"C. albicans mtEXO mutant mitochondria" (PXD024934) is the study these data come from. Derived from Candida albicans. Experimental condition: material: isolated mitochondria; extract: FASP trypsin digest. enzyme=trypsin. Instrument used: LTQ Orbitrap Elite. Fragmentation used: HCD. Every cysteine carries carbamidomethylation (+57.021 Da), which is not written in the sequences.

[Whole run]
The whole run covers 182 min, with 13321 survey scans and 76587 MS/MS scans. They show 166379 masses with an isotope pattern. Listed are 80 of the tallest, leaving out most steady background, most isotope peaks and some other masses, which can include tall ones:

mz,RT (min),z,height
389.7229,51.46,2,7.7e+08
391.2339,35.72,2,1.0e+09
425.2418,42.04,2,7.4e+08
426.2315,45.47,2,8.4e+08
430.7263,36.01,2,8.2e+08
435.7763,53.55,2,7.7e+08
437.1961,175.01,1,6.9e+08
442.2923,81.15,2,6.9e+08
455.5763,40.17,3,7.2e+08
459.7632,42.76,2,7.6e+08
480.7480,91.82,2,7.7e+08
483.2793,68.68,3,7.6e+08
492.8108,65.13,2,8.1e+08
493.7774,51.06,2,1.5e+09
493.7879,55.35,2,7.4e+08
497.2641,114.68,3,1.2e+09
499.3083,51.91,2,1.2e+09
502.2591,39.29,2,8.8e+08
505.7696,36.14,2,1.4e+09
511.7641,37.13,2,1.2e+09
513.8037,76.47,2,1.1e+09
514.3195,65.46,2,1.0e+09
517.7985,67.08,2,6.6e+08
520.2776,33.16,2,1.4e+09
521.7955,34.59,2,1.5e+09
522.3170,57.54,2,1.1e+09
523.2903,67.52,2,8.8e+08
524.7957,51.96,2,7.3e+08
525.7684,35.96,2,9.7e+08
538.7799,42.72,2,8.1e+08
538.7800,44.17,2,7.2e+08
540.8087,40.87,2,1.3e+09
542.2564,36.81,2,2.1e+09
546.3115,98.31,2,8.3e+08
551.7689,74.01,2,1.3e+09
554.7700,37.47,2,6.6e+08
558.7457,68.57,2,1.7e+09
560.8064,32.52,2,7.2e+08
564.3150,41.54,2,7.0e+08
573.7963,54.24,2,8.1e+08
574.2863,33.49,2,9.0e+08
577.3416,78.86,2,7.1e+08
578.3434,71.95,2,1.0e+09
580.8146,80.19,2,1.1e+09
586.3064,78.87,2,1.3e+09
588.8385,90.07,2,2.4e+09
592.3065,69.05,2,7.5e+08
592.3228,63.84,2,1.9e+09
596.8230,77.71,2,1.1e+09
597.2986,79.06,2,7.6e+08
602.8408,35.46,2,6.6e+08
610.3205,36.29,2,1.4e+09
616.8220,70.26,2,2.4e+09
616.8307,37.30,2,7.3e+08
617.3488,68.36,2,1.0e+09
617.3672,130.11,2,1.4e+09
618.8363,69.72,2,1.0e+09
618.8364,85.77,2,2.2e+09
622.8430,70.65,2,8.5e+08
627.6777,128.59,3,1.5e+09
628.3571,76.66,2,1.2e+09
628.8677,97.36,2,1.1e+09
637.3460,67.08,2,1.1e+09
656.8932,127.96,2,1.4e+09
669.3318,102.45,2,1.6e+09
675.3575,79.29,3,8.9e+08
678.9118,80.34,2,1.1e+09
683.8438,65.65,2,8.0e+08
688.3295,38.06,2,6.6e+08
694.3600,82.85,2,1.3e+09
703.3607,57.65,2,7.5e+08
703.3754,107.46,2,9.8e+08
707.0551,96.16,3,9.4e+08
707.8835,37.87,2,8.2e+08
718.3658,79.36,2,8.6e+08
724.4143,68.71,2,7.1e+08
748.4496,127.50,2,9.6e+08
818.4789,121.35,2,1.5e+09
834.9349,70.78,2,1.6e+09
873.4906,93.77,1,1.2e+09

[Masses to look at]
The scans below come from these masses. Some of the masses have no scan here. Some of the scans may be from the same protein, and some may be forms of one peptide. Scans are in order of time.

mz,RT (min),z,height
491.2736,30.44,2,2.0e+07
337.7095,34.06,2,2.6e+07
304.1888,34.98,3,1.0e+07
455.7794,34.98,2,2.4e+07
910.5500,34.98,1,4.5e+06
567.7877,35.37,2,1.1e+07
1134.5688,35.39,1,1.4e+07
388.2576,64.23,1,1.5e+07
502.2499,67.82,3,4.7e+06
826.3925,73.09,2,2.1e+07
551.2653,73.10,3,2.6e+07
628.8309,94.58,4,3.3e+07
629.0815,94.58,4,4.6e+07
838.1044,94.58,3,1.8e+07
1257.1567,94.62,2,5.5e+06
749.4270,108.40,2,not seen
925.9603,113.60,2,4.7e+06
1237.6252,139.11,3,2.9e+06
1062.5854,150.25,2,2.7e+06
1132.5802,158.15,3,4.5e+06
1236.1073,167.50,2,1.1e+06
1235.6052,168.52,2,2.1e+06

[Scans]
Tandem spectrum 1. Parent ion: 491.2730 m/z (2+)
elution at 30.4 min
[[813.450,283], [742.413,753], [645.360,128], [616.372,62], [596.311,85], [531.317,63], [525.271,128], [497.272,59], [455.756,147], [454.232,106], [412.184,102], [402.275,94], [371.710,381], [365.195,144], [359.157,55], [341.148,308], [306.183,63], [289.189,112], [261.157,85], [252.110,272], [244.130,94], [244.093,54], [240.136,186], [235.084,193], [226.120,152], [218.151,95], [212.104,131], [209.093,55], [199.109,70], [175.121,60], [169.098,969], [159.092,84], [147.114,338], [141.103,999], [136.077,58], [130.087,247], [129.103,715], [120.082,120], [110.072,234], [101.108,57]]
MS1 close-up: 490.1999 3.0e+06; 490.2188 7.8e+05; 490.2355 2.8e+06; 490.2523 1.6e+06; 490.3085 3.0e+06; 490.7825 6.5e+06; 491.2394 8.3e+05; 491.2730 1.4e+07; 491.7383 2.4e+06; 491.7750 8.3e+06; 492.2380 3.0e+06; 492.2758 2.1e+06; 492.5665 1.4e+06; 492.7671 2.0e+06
Peptide: APAPNEIAAK (prob. 0.99)
Source protein: Mitochondrial fission process protein 1 (CAALFM_CR05450CA, A0A1D8PT01)
Peak identities:
101.11 imm. K
129.10 y1-H2O
130.09 y1-NH3
141.10 a2
147.11 y1
169.10 b2
212.10 internal PN
218.15 y2
240.14 b3
244.09 internal NE
289.19 y3
341.15 internal PNE
371.71 y7^2
402.28 y4
412.18 internal APNE
454.23 internal PNEI
455.76 y9^2
525.27 internal PNEIA
531.32 y5
596.31 internal PNEIAA
645.36 y6
742.41 y7
813.45 y8

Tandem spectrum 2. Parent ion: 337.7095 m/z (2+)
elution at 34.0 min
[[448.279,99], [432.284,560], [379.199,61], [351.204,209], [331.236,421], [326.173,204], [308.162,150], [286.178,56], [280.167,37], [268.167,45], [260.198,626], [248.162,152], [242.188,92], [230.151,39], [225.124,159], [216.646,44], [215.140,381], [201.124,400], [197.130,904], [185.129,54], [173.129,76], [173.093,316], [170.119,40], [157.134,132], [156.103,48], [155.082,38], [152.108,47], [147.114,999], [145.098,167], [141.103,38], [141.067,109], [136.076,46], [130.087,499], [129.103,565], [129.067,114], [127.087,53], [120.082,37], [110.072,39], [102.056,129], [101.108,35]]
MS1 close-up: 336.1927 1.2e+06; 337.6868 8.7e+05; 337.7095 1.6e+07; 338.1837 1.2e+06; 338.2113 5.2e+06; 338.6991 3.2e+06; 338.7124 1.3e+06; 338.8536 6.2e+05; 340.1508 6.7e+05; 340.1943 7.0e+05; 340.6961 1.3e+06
Peptide: no peptide assigned

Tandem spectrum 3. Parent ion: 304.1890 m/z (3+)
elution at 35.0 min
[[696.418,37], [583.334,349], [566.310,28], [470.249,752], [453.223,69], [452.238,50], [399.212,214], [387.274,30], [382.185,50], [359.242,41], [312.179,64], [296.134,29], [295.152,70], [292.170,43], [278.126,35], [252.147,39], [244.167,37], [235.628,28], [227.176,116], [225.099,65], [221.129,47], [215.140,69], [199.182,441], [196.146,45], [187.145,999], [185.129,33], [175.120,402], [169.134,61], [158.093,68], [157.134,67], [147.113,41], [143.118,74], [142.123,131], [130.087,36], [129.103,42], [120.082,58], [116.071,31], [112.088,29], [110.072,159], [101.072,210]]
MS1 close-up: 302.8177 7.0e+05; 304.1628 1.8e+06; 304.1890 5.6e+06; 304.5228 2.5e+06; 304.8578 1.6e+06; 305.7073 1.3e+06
Peptide: TILLASHR (prob. 0.99)
Source protein: Mitochondrial fission process protein 1 (CAALFM_CR05450CA, A0A1D8PT01)
Peak identities:
110.07 imm. H
112.09 imm. R-NH3
157.13 internal LA-CO
158.09 y1-NH3
175.12 y1
185.13 internal LA
187.15 a2
199.18 internal IL-CO
215.14 b2
225.10 internal SH
227.18 internal IL
235.63 y4^2
292.17 y5^2
295.15 y2-NH3
312.18 y2
382.19 y3-NH3
399.21 y3
452.24 y4-H2O
453.22 y4-NH3
470.25 y4
566.31 y5-NH3
583.33 y5
696.42 y6

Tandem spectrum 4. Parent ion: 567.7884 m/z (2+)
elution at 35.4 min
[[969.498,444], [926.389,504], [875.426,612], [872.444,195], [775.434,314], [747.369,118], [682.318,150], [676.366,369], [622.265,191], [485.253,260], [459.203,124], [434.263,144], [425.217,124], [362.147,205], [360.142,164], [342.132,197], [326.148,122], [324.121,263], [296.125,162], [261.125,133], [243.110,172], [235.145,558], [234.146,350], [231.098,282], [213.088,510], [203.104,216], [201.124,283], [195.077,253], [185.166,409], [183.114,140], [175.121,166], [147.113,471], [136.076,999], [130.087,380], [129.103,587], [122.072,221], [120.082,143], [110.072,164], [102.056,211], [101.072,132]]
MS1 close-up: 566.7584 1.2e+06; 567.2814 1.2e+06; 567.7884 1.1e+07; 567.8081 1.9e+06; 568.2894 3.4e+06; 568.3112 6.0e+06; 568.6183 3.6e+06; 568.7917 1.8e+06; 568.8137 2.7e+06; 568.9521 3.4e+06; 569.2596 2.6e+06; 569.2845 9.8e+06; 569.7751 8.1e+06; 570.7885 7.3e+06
Peptide: [+42.0106]-STEVNQTVSK (prob. 0.99)
Source protein: Mitochondrial fission process protein 1 (CAALFM_CR05450CA, A0A1D8PT01)
Peak identities:
101.07 imm. Q
102.06 a1
129.10 y1-H2O
130.09 y1-NH3
147.11 y1
203.10 a2
213.09 b2-H2O
231.10 b2
234.15 y2
342.13 b3-H2O
360.14 b3
434.26 y4
676.37 y6
775.43 y7

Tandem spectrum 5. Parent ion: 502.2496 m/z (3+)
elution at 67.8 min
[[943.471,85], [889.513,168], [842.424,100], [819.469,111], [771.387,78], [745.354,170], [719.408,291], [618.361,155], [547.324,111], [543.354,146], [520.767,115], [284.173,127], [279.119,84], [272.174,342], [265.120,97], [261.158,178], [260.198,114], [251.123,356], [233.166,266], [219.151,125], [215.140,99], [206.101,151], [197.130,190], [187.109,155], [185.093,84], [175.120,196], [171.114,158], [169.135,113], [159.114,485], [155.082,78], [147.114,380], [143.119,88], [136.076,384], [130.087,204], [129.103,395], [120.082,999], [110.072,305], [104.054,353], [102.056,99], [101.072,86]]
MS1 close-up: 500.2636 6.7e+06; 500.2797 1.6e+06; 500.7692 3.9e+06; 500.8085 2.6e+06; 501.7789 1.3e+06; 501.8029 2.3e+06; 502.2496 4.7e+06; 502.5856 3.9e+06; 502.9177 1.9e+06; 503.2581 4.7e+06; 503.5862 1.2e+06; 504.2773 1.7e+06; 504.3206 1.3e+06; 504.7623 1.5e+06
Peptide: MFVSPTAEVMQHK (prob. 0.99)
Source protein: Vacuolar membrane protein (CAALFM_C205040CA, A0A1D8PH92)
Peak identities:
101.07 imm. Q
102.06 imm. E
104.05 imm. M
110.07 imm. H
120.08 imm. F
129.10 y1-H2O
130.09 y1-NH3
147.11 y1
251.12 a2
279.12 b2
284.17 y2
520.77 y9^2
771.39 y6
842.42 y7
943.47 y8
Apparently also in the isolation window: IGITASALTR (2+, m/z 501.80): b2 171.11, y1 175.12, y5 547.32, y6 618.36, y7 719.41, y9 889.51

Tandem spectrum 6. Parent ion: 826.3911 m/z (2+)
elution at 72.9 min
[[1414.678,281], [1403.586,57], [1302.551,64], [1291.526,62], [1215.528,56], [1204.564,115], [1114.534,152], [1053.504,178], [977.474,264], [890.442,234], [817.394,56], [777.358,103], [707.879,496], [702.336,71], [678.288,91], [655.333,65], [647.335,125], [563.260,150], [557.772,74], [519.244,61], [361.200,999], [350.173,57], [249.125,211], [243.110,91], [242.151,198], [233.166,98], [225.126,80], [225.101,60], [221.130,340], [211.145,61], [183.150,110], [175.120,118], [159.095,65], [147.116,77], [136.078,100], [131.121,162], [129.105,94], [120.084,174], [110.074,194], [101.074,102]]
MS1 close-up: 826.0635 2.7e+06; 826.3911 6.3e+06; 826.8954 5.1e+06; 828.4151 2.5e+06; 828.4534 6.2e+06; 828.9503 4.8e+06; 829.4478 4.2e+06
Peptide: TFTSTHSLVDSDWR (prob. 0.99)
Source protein: Mitochondrial fission process protein 1 (CAALFM_CR05450CA, A0A1D8PT01)
Peak identities:
110.07 imm. H
120.08 imm. F
159.10 imm. W
175.12 y1
221.13 a2
225.10 internal HS
249.13 b2
350.17 b3
361.20 y2
557.77 y9^2
563.26 y4
678.29 y5
702.34 y12^2
777.36 y6
817.39 prec-H2O^2
890.44 y7
977.47 y8
1114.53 y9

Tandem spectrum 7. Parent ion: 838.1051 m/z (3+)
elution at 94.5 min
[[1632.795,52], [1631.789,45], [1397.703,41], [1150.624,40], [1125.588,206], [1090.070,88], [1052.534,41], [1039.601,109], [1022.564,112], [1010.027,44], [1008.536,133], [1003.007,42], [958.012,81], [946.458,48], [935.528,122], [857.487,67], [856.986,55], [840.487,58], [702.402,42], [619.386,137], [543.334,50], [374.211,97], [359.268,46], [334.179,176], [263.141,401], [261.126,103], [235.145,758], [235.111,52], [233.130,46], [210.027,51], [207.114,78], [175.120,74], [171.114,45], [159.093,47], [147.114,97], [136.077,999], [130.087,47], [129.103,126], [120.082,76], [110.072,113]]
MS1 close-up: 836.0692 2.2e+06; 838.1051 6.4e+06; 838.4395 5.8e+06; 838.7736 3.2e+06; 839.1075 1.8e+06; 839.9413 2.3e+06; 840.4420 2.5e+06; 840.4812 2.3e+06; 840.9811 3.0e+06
Peptide: YVAYTSDIGESFRPVAHPYLVK (prob. 0.90)
Source protein: Mitochondrial fission process protein 1 (CAALFM_CR05450CA, A0A1D8PT01)
Peak identities:
110.07 imm. H
120.08 imm. F
129.10 y1-H2O
130.09 y1-NH3
136.08 imm. Y
147.11 y1
171.11 internal VA
207.11 internal AY-CO
233.13 internal PY-CO
235.11 internal AY
235.15 a2
261.13 internal PY
263.14 b2
334.18 b3
359.27 y3
374.21 internal PYL
619.39 y5
856.99 y15^2
857.49 y15^2+i
958.01 y17^2
1008.54 y18^2
1090.07 y19^2
1125.59 y20^2

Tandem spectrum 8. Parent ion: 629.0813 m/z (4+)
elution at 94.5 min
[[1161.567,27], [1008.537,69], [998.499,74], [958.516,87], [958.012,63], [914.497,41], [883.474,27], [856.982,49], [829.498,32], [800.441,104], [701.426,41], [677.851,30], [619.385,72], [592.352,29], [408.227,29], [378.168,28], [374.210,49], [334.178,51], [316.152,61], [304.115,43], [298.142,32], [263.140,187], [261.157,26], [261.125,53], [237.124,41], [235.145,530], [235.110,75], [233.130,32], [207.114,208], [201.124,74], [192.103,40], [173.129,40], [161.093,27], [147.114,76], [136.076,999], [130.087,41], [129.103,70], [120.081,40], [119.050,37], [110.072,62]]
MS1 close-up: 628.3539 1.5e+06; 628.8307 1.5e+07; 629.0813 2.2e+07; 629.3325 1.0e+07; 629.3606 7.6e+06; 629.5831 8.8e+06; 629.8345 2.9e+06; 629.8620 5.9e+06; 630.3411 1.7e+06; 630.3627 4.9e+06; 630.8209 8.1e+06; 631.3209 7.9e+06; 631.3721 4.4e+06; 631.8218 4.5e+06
Peptide: YVAYTSDIGESFRPVAHPYLVK with an M+1 precursor (prob. 0.90)
Source protein: Mitochondrial fission process protein 1 (CAALFM_CR05450CA, A0A1D8PT01)
Peak identities:
110.07 imm. H
120.08 imm. F
129.10 y1-H2O
130.09 y1-NH3
136.08 imm. Y
147.11 y1
207.11 internal AY-CO
233.13 internal PY-CO
235.11 internal AY
235.15 a2
261.13 internal PY
263.14 b2
298.14 internal SDI-H2O
304.12 internal TSD
316.15 internal SDI
334.18 b3
374.21 internal PYL
619.39 y5
800.44 y14^2
856.98 y15^2
914.50 y16^2
958.01 y17^2
958.52 y17^2+i
1008.54 y18^2

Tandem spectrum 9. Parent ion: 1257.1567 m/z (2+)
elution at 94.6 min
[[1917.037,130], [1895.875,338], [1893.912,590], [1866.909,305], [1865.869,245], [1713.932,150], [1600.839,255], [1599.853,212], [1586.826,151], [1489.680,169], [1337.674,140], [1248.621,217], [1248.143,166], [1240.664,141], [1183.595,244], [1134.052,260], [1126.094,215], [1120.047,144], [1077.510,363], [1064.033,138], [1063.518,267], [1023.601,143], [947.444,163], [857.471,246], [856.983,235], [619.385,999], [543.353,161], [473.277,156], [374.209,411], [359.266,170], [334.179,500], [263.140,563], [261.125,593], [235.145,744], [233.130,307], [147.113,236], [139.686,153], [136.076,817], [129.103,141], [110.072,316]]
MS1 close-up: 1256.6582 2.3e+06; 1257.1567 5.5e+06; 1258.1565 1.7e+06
Peptide: YVAYTSDIGESFRPVAHPYLVK with an M+1 precursor (prob. 0.90)
Source protein: Mitochondrial fission process protein 1 (CAALFM_CR05450CA, A0A1D8PT01)
Peak identities:
110.07 imm. H
129.10 y1-H2O
136.08 imm. Y
147.11 y1
233.13 internal PY-CO
235.15 a2
261.13 internal PY
263.14 b2
334.18 b3
359.27 y3
374.21 internal PYL
473.28 internal PYLV
619.39 y5
856.98 y15^2
947.44 b17^2
1023.60 y9
1077.51 b19^2
1134.05 b20^2
1183.60 b21^2
1248.14 prec-NH3^2
1489.68 b13
1599.85 y14
1893.91 b17

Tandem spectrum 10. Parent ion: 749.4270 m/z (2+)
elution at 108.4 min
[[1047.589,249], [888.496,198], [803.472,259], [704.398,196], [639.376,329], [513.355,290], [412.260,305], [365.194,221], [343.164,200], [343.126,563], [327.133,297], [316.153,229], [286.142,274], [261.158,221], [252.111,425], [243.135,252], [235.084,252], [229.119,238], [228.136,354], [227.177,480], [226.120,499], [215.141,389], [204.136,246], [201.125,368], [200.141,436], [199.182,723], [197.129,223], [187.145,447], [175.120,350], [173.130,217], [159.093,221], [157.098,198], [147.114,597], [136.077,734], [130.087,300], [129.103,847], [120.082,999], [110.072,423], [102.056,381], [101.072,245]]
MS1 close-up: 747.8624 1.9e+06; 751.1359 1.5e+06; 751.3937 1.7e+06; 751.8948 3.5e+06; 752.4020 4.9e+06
Peptide: unassigned

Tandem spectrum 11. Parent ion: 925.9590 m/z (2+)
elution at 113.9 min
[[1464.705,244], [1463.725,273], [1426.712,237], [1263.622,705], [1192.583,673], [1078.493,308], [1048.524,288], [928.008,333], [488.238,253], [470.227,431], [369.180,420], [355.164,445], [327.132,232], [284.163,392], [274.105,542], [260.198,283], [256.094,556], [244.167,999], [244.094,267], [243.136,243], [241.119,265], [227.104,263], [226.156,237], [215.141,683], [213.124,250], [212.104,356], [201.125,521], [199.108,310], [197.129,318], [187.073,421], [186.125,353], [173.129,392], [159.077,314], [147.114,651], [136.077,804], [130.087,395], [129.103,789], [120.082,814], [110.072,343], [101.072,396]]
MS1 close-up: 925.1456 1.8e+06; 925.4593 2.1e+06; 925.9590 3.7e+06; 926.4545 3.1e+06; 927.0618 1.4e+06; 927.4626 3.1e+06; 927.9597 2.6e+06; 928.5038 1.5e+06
Peptide: not identified

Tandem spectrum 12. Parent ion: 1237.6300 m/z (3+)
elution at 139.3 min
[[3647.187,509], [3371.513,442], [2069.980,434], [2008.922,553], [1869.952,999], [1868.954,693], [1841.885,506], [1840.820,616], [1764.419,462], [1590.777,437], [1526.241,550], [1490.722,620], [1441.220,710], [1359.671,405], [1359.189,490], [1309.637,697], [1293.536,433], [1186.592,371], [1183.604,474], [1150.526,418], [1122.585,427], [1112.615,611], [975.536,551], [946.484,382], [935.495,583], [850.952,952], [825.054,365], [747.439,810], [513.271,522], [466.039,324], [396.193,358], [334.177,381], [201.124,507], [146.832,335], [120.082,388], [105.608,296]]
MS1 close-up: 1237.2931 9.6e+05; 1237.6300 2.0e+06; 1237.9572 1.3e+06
Peptide: unidentified

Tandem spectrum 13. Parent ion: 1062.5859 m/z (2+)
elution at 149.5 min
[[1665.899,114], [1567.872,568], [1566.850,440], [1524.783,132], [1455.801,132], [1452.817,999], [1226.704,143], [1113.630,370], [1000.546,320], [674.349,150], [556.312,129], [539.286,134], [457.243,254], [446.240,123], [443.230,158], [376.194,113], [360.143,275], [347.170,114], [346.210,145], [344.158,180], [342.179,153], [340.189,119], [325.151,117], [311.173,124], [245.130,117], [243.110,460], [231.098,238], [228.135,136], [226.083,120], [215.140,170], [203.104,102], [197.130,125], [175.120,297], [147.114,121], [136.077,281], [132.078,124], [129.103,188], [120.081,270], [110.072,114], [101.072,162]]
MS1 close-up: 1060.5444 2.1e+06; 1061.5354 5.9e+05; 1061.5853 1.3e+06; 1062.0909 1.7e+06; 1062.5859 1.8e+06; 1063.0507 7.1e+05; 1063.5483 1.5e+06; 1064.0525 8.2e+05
Peptide: no peptide assigned
Some peaks fit a peptide that may have been co-isolated: LTNQVNPEILGGLVVEVGDR (2+, m/z 1061.59): y1 175.12, b2 215.14, y3 347.17, b4 457.24, b5 556.31, y6 674.35, y10 1000.55, y11 1113.63, y12 1226.70, y15 1566.85

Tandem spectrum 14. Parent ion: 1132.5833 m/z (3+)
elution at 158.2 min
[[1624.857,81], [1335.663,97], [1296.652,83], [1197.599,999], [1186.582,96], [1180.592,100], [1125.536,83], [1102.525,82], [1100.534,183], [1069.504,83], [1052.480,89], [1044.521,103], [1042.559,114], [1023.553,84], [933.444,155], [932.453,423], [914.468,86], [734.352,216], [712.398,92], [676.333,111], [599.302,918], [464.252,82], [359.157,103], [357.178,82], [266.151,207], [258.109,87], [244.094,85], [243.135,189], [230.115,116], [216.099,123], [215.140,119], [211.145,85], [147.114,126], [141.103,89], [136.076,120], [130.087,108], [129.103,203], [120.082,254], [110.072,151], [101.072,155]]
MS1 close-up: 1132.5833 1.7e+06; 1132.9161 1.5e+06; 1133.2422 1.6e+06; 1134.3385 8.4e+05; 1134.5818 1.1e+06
Peptide: LEIDQLNTLTQEIISQGSDVPPAPTPDNFNK with an M+1 precursor (prob. 0.80) / LEIDQLN[+0.9840]TLTQEIISQGSDVPPAPTPDNFNK (prob. 0.05)
Source protein: Sec63 complex subunit (SEC72, Q59SJ2)
Peak identities for the first candidate:
101.07 imm. Q
120.08 imm. F
129.10 y1-H2O
130.09 y1-NH3
147.11 y1
215.14 a2
216.10 internal NT
230.12 internal TQ
243.14 b2
244.09 internal DQ
258.11 internal QE
266.15 internal PPA
357.18 internal IDQ
359.16 y6-NH3^2
464.25 internal PPAPT
599.30 b5
712.40 b6
734.35 y6
932.45 y8
933.44 y18-H2O^2
1023.55 b9-NH3
1100.53 y10
1180.59 y11-NH3
1197.60 y11
1296.65 y12
1624.86 b14

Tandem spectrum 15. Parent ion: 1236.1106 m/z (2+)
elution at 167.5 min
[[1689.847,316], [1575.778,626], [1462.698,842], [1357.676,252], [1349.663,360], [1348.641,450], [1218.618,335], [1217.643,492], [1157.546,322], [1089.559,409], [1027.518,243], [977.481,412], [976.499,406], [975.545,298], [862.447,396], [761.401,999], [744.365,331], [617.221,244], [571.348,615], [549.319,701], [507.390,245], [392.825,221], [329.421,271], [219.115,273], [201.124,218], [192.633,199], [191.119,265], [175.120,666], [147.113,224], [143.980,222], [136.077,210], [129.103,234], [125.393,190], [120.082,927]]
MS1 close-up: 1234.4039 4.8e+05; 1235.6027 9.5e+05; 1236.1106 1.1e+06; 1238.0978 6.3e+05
Peptide: AFNDADFLLNMQLNTPDNFLR with an M+2 precursor (prob. 0.95)
Source protein: Sec63 complex subunit (SEC72, Q59SJ2)
Peak identities:
120.08 imm. F
175.12 y1
191.12 a2
219.12 b2
549.32 y4
617.22 b6-NH3
744.37 y6-NH3
761.40 y6
862.45 y7
976.50 y8
1089.56 y9
1217.64 y10
1348.64 y11
1462.70 y12
1575.78 y13

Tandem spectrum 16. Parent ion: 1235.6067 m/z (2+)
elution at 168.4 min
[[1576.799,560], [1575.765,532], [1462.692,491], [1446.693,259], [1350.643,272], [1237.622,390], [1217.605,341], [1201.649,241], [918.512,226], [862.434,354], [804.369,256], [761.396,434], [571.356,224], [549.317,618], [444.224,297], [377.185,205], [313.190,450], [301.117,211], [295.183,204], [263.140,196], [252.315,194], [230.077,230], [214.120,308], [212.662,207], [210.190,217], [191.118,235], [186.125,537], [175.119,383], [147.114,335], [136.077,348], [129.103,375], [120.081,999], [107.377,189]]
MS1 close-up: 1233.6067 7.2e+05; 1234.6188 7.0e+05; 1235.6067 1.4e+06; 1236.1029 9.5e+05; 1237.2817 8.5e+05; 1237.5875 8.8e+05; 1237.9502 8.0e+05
Peptide: AFNDADFLLNMQLNTPDNFLR with an M+1 precursor (prob. 0.90)
Source protein: Sec63 complex subunit (SEC72, Q59SJ2)
Peak identities:
120.08 imm. F
175.12 y1
191.12 a2
549.32 y4
761.40 y6
862.43 y7
1217.61 y10
1462.69 y12
1575.77 y13

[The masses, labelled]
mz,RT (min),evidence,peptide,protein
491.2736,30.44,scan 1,APAPNEIAAK,Mitochondrial fission process protein 1 (A0A1D8PT01)
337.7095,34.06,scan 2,unknown,-
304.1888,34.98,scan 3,TILLASHR,Mitochondrial fission process protein 1 (A0A1D8PT01)
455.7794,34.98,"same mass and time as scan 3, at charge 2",TILLASHR,Mitochondrial fission process protein 1 (A0A1D8PT01)
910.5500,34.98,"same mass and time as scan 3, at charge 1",TILLASHR,Mitochondrial fission process protein 1 (A0A1D8PT01)
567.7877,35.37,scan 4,[+42.0106]-STEVNQTVSK,Mitochondrial fission process protein 1 (A0A1D8PT01)
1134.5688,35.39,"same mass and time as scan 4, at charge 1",[+42.0106]-STEVNQTVSK,Mitochondrial fission process protein 1 (A0A1D8PT01)
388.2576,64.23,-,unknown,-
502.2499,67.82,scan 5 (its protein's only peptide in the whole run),MFVSPTAEVMQHK,Vacuolar membrane protein (A0A1D8PH92) (rests on one peptide)
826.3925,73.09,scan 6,TFTSTHSLVDSDWR,Mitochondrial fission process protein 1 (A0A1D8PT01)
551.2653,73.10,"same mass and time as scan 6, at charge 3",TFTSTHSLVDSDWR,Mitochondrial fission process protein 1 (A0A1D8PT01)
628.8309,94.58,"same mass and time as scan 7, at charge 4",YVAYTSDIGESFRPVAHPYLVK,Mitochondrial fission process protein 1 (A0A1D8PT01)
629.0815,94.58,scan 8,YVAYTSDIGESFRPVAHPYLVK with an M+1 precursor,Mitochondrial fission process protein 1 (A0A1D8PT01)
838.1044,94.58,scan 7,YVAYTSDIGESFRPVAHPYLVK,Mitochondrial fission process protein 1 (A0A1D8PT01)
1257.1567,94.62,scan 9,YVAYTSDIGESFRPVAHPYLVK with an M+1 precursor,Mitochondrial fission process protein 1 (A0A1D8PT01)
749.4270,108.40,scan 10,unknown,-
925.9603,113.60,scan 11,unknown,-
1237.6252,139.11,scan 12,unknown,-
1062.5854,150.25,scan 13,unknown,-
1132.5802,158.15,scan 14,LEIDQLNTLTQEIISQGSDVPPAPTPDNFNK with an M+1 precursor (uncertain),SEC72
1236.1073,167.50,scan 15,AFNDADFLLNMQLNTPDNFLR with an M+2 precursor,SEC72
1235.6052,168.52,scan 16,AFNDADFLLNMQLNTPDNFLR with an M+1 precursor,SEC72

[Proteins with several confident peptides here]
- Scans 1, 3, 4, 6, 7, 8 and 9: 5 peptides of Mitochondrial fission process protein 1 (CAALFM_CR05450CA, A0A1D8PT01). These scans cover residues 2-11, 39-68 and 107-130 of its 215 residues.
- Scans 14, 15 and 16: 2 peptides of Sec63 complex subunit (SEC72, Q59SJ2). These scans cover residues 32-62 and 134-154 of its 204 residues.